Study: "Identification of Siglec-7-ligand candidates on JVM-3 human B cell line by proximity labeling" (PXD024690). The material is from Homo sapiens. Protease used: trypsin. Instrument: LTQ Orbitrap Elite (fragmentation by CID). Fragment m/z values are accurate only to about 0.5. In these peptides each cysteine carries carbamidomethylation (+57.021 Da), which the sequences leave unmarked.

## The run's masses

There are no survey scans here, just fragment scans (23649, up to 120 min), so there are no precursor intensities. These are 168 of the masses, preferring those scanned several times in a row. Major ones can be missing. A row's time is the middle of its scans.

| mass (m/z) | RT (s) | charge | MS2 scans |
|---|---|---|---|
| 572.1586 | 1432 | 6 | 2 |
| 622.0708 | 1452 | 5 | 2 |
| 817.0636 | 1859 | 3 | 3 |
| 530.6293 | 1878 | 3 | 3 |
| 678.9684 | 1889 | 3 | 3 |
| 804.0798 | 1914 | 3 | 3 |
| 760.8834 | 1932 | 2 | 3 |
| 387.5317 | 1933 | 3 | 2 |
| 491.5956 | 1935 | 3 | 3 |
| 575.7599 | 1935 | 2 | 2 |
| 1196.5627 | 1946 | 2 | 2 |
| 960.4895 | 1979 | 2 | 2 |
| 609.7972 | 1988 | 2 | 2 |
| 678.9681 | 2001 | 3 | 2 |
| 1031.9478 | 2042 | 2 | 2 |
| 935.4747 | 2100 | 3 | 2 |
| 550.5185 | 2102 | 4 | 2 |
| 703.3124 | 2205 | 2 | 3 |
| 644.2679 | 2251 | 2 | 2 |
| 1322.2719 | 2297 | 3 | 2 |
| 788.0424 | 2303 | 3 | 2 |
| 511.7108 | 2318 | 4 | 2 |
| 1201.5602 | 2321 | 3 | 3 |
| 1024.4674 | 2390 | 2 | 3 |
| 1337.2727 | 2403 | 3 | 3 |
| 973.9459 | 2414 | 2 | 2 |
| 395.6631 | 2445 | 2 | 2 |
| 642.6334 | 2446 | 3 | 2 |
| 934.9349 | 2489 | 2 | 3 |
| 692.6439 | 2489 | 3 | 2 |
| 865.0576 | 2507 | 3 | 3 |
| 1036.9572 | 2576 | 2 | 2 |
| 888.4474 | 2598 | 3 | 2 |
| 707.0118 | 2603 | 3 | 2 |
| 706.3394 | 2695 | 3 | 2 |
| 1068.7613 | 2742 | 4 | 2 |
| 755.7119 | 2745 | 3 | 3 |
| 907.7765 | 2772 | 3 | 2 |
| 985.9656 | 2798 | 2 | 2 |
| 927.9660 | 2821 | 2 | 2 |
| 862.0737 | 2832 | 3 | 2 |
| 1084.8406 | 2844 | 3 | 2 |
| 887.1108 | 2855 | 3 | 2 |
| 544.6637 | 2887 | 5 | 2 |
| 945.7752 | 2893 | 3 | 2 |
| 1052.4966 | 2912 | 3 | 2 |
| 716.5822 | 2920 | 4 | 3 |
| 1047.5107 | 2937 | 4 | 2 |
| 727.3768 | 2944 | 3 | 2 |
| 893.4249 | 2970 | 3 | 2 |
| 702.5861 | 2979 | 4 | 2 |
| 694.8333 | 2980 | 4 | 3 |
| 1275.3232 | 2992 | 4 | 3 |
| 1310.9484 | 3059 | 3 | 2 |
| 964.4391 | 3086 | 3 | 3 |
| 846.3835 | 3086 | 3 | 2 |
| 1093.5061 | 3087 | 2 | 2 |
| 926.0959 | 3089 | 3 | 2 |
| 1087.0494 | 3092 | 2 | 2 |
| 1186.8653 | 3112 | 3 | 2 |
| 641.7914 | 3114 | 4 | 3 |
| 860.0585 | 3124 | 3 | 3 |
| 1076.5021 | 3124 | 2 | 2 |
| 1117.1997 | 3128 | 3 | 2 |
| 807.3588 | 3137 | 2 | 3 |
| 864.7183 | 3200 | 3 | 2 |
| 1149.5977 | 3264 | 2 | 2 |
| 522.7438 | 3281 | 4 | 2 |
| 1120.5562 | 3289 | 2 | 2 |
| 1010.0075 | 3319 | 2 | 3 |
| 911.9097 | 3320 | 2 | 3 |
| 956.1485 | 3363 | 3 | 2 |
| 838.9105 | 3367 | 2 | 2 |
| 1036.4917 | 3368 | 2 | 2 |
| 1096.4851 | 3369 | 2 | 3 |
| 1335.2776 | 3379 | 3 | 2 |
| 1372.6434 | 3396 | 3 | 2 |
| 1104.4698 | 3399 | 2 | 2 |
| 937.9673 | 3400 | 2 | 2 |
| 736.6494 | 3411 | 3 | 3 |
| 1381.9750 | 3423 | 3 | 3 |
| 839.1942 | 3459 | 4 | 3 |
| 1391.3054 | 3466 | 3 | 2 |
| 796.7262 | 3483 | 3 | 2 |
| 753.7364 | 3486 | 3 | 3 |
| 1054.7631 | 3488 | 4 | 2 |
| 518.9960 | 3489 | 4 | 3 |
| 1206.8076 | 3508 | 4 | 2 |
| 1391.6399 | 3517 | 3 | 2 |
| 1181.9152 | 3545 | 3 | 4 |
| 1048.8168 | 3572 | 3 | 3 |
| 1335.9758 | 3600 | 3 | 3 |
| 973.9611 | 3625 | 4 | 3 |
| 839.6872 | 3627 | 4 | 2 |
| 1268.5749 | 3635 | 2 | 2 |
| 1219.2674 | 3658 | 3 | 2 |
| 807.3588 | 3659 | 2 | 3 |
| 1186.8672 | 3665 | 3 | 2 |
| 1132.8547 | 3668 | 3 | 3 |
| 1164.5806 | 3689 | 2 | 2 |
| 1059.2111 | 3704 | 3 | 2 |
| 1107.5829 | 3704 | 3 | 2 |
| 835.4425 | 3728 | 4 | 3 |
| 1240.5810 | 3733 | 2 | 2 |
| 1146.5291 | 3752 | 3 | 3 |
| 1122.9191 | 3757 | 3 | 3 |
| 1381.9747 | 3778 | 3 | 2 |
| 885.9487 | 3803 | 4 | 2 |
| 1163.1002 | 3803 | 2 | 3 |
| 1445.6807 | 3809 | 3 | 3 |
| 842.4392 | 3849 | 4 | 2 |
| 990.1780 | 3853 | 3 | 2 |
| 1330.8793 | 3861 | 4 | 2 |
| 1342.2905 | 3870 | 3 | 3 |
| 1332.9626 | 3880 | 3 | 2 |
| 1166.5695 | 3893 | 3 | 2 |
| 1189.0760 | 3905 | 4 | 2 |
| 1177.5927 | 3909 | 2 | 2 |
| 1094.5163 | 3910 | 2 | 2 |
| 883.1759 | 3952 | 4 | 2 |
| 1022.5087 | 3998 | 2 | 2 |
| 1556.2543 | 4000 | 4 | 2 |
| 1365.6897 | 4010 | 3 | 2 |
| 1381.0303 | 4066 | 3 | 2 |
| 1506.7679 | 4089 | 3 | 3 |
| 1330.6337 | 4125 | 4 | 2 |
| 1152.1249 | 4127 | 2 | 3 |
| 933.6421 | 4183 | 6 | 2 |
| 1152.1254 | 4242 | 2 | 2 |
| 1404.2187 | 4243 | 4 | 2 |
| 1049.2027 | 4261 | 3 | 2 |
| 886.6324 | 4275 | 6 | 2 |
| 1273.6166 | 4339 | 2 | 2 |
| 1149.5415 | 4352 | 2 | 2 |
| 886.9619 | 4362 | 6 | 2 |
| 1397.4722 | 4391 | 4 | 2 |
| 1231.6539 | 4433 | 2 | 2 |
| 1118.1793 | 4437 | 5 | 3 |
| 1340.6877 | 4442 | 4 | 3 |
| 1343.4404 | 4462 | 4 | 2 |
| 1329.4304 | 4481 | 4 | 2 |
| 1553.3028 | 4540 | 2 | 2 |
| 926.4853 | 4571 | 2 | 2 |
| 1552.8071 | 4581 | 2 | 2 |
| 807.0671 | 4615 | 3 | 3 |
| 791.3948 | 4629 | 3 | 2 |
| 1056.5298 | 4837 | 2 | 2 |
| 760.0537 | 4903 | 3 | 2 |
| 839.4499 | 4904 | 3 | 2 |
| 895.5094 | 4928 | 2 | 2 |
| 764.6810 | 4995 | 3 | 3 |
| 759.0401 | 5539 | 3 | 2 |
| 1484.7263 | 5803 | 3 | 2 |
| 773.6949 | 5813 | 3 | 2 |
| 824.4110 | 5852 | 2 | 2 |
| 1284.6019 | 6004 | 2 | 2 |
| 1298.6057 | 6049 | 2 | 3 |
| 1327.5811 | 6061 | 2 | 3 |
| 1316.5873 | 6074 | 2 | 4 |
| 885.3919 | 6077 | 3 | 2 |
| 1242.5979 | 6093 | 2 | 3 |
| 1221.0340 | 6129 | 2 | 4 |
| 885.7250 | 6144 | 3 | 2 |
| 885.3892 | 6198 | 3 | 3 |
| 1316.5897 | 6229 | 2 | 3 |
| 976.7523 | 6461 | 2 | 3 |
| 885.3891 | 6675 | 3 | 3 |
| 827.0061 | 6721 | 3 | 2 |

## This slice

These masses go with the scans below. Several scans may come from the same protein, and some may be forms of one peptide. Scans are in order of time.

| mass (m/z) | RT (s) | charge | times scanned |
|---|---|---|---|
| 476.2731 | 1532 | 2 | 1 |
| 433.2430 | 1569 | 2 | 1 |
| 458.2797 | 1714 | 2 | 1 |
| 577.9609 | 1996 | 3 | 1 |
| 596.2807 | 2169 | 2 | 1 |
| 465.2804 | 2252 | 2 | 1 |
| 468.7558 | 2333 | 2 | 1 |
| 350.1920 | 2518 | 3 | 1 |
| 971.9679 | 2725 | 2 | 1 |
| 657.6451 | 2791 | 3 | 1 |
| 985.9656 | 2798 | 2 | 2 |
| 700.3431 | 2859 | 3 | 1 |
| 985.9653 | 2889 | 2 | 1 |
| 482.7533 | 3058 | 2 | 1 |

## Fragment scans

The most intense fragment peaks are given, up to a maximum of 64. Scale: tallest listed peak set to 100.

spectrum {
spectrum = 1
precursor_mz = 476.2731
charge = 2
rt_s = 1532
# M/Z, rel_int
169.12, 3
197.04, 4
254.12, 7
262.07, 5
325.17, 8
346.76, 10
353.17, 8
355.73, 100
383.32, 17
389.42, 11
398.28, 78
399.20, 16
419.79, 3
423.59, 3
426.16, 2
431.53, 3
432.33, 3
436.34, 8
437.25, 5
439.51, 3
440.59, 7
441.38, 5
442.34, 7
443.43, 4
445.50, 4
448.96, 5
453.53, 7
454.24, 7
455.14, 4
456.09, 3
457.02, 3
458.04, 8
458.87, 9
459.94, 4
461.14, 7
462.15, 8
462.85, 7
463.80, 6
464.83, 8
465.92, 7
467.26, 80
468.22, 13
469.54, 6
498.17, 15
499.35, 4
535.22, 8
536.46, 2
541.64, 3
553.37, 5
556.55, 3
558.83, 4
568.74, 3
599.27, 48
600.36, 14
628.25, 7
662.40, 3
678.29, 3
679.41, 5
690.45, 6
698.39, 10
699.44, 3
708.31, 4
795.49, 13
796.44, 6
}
Leading candidate: [+27.9949]-KPVTVHSR (prob. 45%); else K[+27.9949]PVTVHSR (prob. 45%)
From: Large ribosomal subunit protein eL19 (RPL19, P84098)
Matched peaks (first sequence):
467.26 → precursor-H2O^2
398.28 → y(7)^2
599.27 → y(5)
399.20 → y(3)
498.17 → y(4)
600.36 → y(5) 13C
795.49 → y(7)
389.42 → b(7)^2 or y(7)-H2O^2
698.39 → y(6)
535.22 → b(5)-H2O
325.17 → a(3)
353.17 → b(3)
454.24 → b(4)
254.12 → b(2)
690.45 → b(6)
796.44 → y(7) 13C
553.37 → b(5)
262.07 → y(2)
499.35 → y(4) 13C
699.44 → y(6) 13C
662.40 → a(6)

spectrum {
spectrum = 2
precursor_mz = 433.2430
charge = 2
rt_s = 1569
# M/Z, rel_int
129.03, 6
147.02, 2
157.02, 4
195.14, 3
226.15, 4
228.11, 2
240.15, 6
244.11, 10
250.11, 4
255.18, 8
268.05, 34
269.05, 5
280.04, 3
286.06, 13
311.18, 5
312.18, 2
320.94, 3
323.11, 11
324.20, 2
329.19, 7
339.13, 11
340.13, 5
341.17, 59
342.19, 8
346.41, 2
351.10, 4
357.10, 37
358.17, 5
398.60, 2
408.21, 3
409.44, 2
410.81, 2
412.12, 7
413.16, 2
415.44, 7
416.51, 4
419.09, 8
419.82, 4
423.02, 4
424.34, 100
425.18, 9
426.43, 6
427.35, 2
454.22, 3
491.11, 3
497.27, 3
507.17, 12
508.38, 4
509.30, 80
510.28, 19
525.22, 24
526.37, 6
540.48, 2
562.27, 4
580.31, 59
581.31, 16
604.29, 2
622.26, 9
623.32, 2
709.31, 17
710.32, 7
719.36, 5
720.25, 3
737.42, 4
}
Leading candidate: [+27.9949]-KEAPAPPK (prob. 85%)
From: Large ribosomal subunit protein uL23 (RPL23A, P62750)
Matched peaks:
424.34 → precursor-H2O^2
509.30 → y(5)
580.31 → y(6)
341.17 → y(3)
357.10 → b(3)
268.05 → b(2)-H2O
525.22 → b(5)
510.28 → y(5) 13C
709.31 → y(7)
581.31 → y(6) 13C
286.06 → b(2)
507.17 → b(5)-H2O
323.11 → y(3)-H2O
339.13 → b(3)-H2O
244.11 → y(2)
622.26 → b(6)
329.19 → a(3)
710.32 → y(7) 13C
412.12 → y(4)
526.37 → b(5) 13C
719.36 → b(7)
358.17 → b(3) 13C
157.02 → b(1)
720.25 → b(7) 13C
454.22 → b(4)
147.02 → y(1)
623.32 → b(6) 13C
604.29 → b(6)-H2O
413.16 → y(4) 13C

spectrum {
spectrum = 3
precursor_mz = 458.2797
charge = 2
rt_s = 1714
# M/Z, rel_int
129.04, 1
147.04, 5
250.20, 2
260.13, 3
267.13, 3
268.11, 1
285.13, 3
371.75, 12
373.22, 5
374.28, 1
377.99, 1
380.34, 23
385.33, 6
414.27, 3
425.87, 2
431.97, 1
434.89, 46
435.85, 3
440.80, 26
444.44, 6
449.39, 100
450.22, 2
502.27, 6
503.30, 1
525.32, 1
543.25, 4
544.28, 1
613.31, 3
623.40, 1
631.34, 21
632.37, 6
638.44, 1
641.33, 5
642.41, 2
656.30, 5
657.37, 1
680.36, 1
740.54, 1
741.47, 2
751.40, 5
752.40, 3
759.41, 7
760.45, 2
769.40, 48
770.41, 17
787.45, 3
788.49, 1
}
Leading candidate: [+27.9949]-KKEELLK (prob. 45%); else [+27.9949]-KKEEIIK (prob. 45%)
From: Large ribosomal subunit protein eL19 (RPL19, P84098) (or a close relative)
Matched peaks (first sequence):
449.39 → precursor-H2O^2
769.40 → b(6)
380.34 → y(6)^2
631.34 → y(5)
770.41 → b(6) 13C
759.41 → y(6)
632.37 → y(5) 13C
502.27 → y(4)
751.40 → b(6)-H2O
373.22 → y(3)
656.30 → b(5)
147.04 → y(1)
543.25 → b(4)
267.13 → b(2)-H2O
613.31 → y(5)-H2O
414.27 → b(3)
260.13 → y(2)
285.13 → b(2)
760.45 → y(6) 13C
503.30 → y(4) 13C
657.37 → b(5) 13C
544.28 → b(4) 13C
374.28 → y(3) 13C

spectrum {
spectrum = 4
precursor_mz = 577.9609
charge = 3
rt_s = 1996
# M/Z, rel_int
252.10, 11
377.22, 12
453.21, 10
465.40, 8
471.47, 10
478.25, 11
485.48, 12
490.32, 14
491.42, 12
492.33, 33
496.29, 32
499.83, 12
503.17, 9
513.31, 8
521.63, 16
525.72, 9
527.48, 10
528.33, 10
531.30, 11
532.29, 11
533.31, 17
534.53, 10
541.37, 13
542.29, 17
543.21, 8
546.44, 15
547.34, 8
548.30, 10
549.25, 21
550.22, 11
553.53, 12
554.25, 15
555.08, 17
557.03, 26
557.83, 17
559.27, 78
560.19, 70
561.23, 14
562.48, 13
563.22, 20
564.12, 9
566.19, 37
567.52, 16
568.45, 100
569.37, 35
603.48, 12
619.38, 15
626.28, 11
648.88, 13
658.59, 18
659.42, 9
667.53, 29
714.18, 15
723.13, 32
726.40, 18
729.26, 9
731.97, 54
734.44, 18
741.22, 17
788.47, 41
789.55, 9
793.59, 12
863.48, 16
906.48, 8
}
Leading candidate: [+27.9949]-KIEQVDKEDEITEK (prob. 85%)
From: Nucleolar protein 58 (NOP58, Q9Y2X3)
Matched peaks:
731.97 → y(12)^2
788.47 → y(13)^2
496.29 → y(8)^2
667.53 → y(11)^2
734.44 → y(6)
863.48 → y(7)
619.38 → y(5)
490.32 → y(4)
793.59 → b(13)^2
377.22 → y(3)
499.83 → b(8)^2
603.48 → y(10)^2
626.28 → b(5)
527.48 → b(4)
729.26 → b(12)^2

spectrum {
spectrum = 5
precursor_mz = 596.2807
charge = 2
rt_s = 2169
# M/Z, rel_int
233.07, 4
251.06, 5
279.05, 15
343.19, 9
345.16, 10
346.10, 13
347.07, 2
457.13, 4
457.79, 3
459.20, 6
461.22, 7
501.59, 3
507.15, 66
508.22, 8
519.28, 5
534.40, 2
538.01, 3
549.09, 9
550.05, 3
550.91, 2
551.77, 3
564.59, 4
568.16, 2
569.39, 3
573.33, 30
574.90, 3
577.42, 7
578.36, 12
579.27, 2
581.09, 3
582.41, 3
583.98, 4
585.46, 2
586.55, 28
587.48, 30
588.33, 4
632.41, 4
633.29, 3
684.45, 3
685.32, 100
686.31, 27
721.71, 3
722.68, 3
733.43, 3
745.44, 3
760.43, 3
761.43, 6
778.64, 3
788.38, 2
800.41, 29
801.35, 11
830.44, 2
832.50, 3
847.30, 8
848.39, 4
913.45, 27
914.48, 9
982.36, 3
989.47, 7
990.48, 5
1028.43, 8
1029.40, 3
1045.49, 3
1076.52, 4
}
Leading candidate: [+27.9949]-YSLDPENPTK (prob. 45%); else YS[+27.9949]LDPENPTK (prob. 40%)
From: Large ribosomal subunit protein uL22 (RPL17, P18621)
Matched peaks (first sequence):
685.32 → y(6)
507.15 → b(4)
587.48 → precursor-H2O^2
800.41 → y(7)
686.31 → y(6) 13C
913.45 → y(8)
279.05 → b(2)
801.35 → y(7) 13C
345.16 → y(3)
914.48 → y(8) 13C
343.19 → y(6)^2
1028.43 → b(9)-NH3
508.22 → b(4) 13C
847.30 → b(7)
459.20 → y(4)
251.06 → a(2)
848.39 → b(7) 13C
1045.49 → b(9)
1029.40 → b(9)-NH3 13C
982.36 → y(9)-H2O

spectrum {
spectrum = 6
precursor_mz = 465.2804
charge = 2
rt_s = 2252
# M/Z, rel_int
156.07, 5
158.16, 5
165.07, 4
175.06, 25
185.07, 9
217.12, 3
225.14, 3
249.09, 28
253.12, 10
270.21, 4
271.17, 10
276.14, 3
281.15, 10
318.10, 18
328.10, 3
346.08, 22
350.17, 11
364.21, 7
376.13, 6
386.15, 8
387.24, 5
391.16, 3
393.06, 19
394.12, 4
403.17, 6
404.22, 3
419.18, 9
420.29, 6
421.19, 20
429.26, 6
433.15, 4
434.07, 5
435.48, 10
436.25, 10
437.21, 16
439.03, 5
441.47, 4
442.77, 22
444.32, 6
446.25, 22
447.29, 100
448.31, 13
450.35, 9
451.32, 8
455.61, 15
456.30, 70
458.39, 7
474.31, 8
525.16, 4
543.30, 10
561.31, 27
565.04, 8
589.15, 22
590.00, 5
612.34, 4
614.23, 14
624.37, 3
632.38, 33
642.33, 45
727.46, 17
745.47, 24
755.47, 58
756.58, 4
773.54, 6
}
Leading candidate: [+27.9949]-RLASSVLR (prob. 85%)
From: Large ribosomal subunit protein eL19 (RPL19, P84098)
Matched peaks:
755.47 → b(7)
642.33 → b(6)
632.38 → y(6)
561.31 → y(5)
175.06 → y(1)
745.47 → y(7)
727.46 → y(7)-H2O or a(7)
271.17 → y(2)-NH3
281.15 → b(2)-NH3
543.30 → b(5)
185.07 → b(1)
474.31 → y(4)
158.16 → y(1)-NH3
387.24 → y(3)
756.58 → b(7) 13C
624.37 → b(6)-H2O

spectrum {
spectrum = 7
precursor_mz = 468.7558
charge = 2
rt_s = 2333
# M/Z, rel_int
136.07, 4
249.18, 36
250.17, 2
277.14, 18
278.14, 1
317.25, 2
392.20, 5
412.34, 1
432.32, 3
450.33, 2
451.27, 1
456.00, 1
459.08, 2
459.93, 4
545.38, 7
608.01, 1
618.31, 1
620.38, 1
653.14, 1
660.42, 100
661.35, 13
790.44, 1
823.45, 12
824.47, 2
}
Leading candidate: LYDIDVAK (prob. 99%)
From: Large ribosomal subunit protein uL23 (RPL23A, P62750)
Matched peaks:
660.42 → y(6)
249.18 → a(2)
277.14 → b(2)
661.35 → y(6) 13C
823.45 → y(7)
545.38 → y(5)
392.20 → b(3)
136.07 → Imm-Y
459.93 → precursor-H2O^2
432.32 → y(4)
824.47 → y(7) 13C
317.25 → y(3)
620.38 → b(5)
790.44 → b(7)

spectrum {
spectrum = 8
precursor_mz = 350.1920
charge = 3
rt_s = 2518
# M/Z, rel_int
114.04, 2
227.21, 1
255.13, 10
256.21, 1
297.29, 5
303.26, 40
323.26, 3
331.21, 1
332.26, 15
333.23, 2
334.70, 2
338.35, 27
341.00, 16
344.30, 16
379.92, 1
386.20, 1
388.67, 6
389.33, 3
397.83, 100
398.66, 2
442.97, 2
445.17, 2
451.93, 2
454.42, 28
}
Leading candidate: [+27.9949]-ILMEHIHK (prob. 85%)
From: Large ribosomal subunit protein eL19 (RPL19, P84098)
Matched peaks:
397.83 → y(6)^2
303.26 → y(7)^3
454.42 → y(7)^2
344.30 → precursor-H2O^3
332.26 → y(5)^2
255.13 → b(2)
388.67 → y(6)-H2O^2
323.26 → y(5)-H2O^2

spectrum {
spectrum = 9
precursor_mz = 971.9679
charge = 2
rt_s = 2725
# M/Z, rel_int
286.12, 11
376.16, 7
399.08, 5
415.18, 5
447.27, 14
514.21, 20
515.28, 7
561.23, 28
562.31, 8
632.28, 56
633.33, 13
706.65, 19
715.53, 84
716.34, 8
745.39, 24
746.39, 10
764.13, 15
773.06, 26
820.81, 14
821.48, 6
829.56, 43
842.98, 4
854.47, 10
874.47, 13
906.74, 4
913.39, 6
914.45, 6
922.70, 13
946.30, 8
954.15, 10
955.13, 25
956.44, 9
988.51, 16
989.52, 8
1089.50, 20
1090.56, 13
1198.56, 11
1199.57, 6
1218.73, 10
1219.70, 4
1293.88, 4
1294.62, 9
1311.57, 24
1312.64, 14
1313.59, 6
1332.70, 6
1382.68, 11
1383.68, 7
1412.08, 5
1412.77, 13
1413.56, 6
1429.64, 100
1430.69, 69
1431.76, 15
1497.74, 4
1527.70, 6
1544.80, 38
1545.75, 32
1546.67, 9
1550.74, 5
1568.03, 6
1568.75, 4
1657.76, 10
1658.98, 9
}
Leading candidate: VWLDPNETNEIANANSR (prob. 99%)
From: Large ribosomal subunit protein eL19 (RPL19, P84098)
Matched peaks:
1429.64 → y(13)
715.53 → y(13)^2
1430.69 → y(13) 13C
632.28 → y(6)
829.56 → y(15)^2
1544.80 → y(14)
1545.75 → y(14) 13C
561.23 → y(5)
773.06 → y(14)^2
1311.57 → b(11)
745.39 → y(7)
514.21 → b(4)
1089.50 → y(10)
988.51 → y(9)
1312.64 → b(11) 13C
447.27 → y(4)
874.47 → y(8)
922.70 → y(16)^2
633.33 → y(6) 13C
1090.56 → y(10) 13C
1198.56 → b(10)
1382.68 → b(12)
286.12 → b(2)
1218.73 → y(11)
746.39 → y(7) 13C
1657.76 → y(15)
854.47 → b(7)
1294.62 → b(11)-NH3
562.31 → y(5) 13C
989.52 → y(9) 13C
1383.68 → b(12) 13C
376.16 → y(3)
515.28 → b(4) 13C
1332.70 → y(12)
1199.57 → b(10) 13C
913.39 → y(16)-H2O^2
1527.70 → y(14)-NH3
1550.74 → b(14)-NH3
399.08 → b(3)
1219.70 → y(11) 13C

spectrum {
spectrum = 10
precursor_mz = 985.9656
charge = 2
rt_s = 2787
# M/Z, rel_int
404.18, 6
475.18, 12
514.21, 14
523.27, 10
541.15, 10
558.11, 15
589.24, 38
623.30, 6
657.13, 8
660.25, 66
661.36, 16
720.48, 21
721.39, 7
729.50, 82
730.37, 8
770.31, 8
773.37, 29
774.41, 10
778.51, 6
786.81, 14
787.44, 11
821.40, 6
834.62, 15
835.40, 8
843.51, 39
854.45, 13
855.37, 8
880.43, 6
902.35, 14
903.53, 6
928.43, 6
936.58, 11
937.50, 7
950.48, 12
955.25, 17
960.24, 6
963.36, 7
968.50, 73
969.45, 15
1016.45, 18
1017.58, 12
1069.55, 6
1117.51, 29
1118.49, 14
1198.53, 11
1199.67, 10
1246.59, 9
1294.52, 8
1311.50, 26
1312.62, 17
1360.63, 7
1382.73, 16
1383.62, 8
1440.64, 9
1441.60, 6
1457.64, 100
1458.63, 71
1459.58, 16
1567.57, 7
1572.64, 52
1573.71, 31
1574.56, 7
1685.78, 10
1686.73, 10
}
Compared with scan 9, the neutral mass is about 28.00 Da heavier. Recurring here: scan 9's b(4), b(7), b(10), b(11) and b(12). Moved by the same mass: scan 9's y(3) to 404.18, y(4) to 475.18, y(5) to 589.24, y(6) to 660.25, y(7) to 773.37.
Leading candidate: VWLDPNETNEIANANS[+27.9949]R (prob. 85%)
From: Large ribosomal subunit protein eL19 (RPL19, P84098)
Matched peaks:
1457.64 → y(13)
729.50 → y(13)^2
1458.63 → y(13) 13C
660.25 → y(6)
1572.64 → y(14)
843.51 → y(15)^2
589.24 → y(5)
1573.71 → y(14) 13C
1117.51 → y(10)
773.37 → y(7)
1311.50 → b(11)
720.48 → y(13)-H2O^2
1016.45 → y(9)
1312.62 → b(11) 13C
1382.73 → b(12)
661.36 → y(6) 13C
902.35 → y(8)
1118.49 → y(10) 13C
514.21 → b(4)
786.81 → y(14)^2
854.45 → b(7)
475.18 → y(4)
1017.58 → y(9) 13C
1198.53 → b(10)
936.58 → y(16)^2
774.41 → y(7) 13C
1685.78 → y(15)
1199.67 → b(10) 13C
1686.73 → y(15) 13C
1246.59 → y(11)
1440.64 → y(13)-NH3
1294.52 → b(11)-NH3
855.37 → b(7) 13C
1383.62 → b(12) 13C
1360.63 → y(12)
1567.57 → b(14)
1069.55 → b(9)
903.53 → y(8) 13C
1441.60 → y(13)-NH3 13C
404.18 → y(3)

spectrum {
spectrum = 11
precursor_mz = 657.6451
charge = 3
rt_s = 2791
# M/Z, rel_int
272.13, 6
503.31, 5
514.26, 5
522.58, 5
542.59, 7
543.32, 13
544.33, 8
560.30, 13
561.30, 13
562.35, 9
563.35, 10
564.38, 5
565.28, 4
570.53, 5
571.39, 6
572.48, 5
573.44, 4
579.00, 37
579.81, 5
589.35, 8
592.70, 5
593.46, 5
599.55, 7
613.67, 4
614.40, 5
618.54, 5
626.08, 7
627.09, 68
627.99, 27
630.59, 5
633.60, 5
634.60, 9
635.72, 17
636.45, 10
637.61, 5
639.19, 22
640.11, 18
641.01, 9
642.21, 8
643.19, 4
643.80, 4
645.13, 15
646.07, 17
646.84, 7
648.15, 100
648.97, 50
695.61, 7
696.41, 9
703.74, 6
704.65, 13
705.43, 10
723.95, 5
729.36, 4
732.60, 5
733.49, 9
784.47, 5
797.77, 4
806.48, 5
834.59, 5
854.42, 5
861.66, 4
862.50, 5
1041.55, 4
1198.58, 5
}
Leading candidate: VWLDPNETNEIANANS[+27.9949]R (prob. 20%); else VWLDPNET[+27.9949]NEIANANSR (prob. 10%)
From: Large ribosomal subunit protein eL19 (RPL19, P84098), if the peptide is right
Matched peaks (first sequence):
589.35 → y(5)
272.13 → y(2)-H2O
1198.58 → b(10)
854.42 → b(7)
514.26 → b(4)
784.47 → b(14)^2
729.36 → y(13)^2

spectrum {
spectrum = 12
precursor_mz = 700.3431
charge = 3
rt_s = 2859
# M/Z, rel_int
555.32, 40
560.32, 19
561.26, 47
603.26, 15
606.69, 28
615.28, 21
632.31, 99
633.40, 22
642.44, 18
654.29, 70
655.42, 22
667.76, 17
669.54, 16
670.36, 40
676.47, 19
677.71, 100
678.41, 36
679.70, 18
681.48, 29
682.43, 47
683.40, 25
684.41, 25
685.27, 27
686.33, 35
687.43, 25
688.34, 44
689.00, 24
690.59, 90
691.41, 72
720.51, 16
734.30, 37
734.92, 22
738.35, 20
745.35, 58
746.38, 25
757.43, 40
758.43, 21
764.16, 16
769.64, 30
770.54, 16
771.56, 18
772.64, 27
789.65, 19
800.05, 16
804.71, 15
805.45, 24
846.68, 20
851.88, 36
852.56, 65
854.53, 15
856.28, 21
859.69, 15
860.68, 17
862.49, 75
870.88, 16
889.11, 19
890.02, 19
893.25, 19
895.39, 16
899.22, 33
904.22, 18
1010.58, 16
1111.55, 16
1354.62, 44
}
Leading candidate: [+27.9949]-KVWLDPNETNEIANANSR (prob. 30%)
From: Large ribosomal subunit protein eL19 (RPL19, P84098), if the peptide is right
Matched peaks:
677.71 → b(11)^2
632.31 → y(6)
862.49 → b(15)^2
745.35 → y(7)
561.26 → y(5)
1354.62 → b(11)
670.36 → b(5)
555.32 → b(4)
734.30 → b(12)^2
746.38 → y(7) 13C
633.40 → y(6) 13C
615.28 → y(6)-NH3
1010.58 → b(8)
1111.55 → b(9)

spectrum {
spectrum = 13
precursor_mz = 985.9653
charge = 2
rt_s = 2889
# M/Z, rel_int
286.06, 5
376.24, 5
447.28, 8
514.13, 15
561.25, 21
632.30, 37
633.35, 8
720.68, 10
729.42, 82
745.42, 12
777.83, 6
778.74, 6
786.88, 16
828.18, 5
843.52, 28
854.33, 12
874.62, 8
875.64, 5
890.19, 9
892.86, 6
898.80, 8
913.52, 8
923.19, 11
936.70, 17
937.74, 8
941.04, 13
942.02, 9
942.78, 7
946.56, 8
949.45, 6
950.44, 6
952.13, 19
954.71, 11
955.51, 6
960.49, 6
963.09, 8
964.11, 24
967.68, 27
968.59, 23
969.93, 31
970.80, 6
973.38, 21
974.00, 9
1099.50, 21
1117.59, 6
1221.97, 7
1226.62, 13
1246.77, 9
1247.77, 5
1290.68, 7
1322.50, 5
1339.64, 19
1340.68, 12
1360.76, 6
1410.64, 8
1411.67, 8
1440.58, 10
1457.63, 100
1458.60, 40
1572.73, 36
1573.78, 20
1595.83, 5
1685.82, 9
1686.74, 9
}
Same precursor as scan 10, but 2 min later. A modification may sit on another residue here, which would move the fragments between the two sites. Shared peaks include that scan's y(12), y(13), y(13)^2, y(14), y(14)^2, y(15), y(15)^2 and y(16)^2.
Leading candidate: VWLDPNET[+27.9949]NEIANANSR (prob. 75%)
From: Large ribosomal subunit protein eL19 (RPL19, P84098), if the peptide is right
Matched peaks:
1457.63 → y(13)
729.42 → y(13)^2
1458.60 → y(13) 13C
632.30 → y(6)
1572.73 → y(14)
843.52 → y(15)^2
561.25 → y(5)
1099.50 → y(10)-H2O
1573.78 → y(14) 13C
1339.64 → b(11)
936.70 → y(16)^2
786.88 → y(14)^2
514.13 → b(4)
1226.62 → b(10)
1340.68 → b(11) 13C
745.42 → y(7)
854.33 → b(7)
1440.58 → y(13)-NH3
1686.74 → y(15) 13C
1685.82 → y(15)
447.28 → y(4)
1411.67 → b(12) 13C
874.62 → y(8)
1410.64 → b(12)
633.35 → y(6) 13C
1360.76 → y(12)
777.83 → y(14)-H2O^2
1117.59 → y(10)
875.64 → y(8) 13C
1322.50 → b(11)-NH3
286.06 → b(2)
1595.83 → b(14)
376.24 → y(3)

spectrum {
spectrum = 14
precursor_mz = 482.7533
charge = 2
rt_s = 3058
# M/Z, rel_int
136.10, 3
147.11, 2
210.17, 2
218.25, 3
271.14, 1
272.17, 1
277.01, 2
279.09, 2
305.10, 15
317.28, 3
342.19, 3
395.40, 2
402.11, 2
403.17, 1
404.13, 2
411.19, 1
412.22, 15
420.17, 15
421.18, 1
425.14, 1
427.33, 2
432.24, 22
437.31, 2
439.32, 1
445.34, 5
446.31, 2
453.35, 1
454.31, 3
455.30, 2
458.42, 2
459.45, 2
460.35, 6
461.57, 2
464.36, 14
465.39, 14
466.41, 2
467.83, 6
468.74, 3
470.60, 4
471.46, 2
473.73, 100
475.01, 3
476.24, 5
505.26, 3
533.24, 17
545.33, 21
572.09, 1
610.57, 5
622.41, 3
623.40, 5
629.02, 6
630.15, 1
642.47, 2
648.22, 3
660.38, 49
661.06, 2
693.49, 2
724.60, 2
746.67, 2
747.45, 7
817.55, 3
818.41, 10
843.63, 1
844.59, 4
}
Compared with scan 7, the neutral mass is about 28.00 Da heavier. Shared peaks include scan 7's y(3), y(4), y(5) and y(6). Moved by the same mass: that scan's b(2) to 305.10, b(3) to 420.17, b(5) to 648.22, b(7) to 818.41.
Leading candidate: [+27.9949]-LYDIDVAK (prob. 80%)
From: Large ribosomal subunit protein uL23 (RPL23A, P62750), if the peptide is right
Matched peaks:
473.73 → precursor-H2O^2
660.38 → y(6)
432.24 → y(4)
545.33 → y(5)
533.24 → b(4)
412.22 → y(7)^2
305.10 → b(2)
420.17 → b(3)
818.41 → b(7)
747.45 → b(6)
648.22 → b(5)
505.26 → a(4)
218.25 → y(2)
317.28 → y(3)
136.10 → Imm-Y
421.18 → b(3) 13C

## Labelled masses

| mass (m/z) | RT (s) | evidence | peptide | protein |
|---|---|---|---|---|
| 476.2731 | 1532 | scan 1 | [+27.9949]-KPVTVHSR (site uncertain) | RPL19 |
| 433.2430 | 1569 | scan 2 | [+27.9949]-KEAPAPPK | RPL23A |
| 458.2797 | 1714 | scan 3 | [+27.9949]-KKEELLK (I or L uncertain) | RPL19 (or a close relative) |
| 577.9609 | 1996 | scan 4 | [+27.9949]-KIEQVDKEDEITEK | NOP58 |
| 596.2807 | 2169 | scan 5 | [+27.9949]-YSLDPENPTK (site uncertain) | RPL17 |
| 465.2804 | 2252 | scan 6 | [+27.9949]-RLASSVLR | RPL19 |
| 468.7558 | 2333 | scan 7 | LYDIDVAK | RPL23A |
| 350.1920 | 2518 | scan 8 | [+27.9949]-ILMEHIHK | RPL19 |
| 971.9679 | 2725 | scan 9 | VWLDPNETNEIANANSR | RPL19 |
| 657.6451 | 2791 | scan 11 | VWLDPNETNEIANANS[+27.9949]R (only a guess) | RPL19, if the peptide is right |
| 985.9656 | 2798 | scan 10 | VWLDPNETNEIANANS[+27.9949]R | RPL19 |
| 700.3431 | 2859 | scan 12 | [+27.9949]-KVWLDPNETNEIANANSR (only a guess) | RPL19, if the peptide is right |
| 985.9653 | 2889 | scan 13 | VWLDPNET[+27.9949]NEIANANSR (uncertain) | RPL19, if the peptide is right |
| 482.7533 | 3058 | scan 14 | [+27.9949]-LYDIDVAK (uncertain) | RPL23A, if the peptide is right |

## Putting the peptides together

- Scans 1, 3, 6, 8, 9 and 10: 5 peptides of Large ribosomal subunit protein eL19 (RPL19, P84098). These scans cover residues 9-16, 22-38, 53-60, 137-144 and 180-186 of its 196 residues. 1 of the peptides could also come from a close relative. Scans 11, 12 and 13 may belong here too.
- Scans 2 and 7: 2 peptides of Large ribosomal subunit protein uL23 (RPL23A, P62750). These scans cover residues 7-14 and 116-123 of its 156 residues. Scan 14 may belong here too.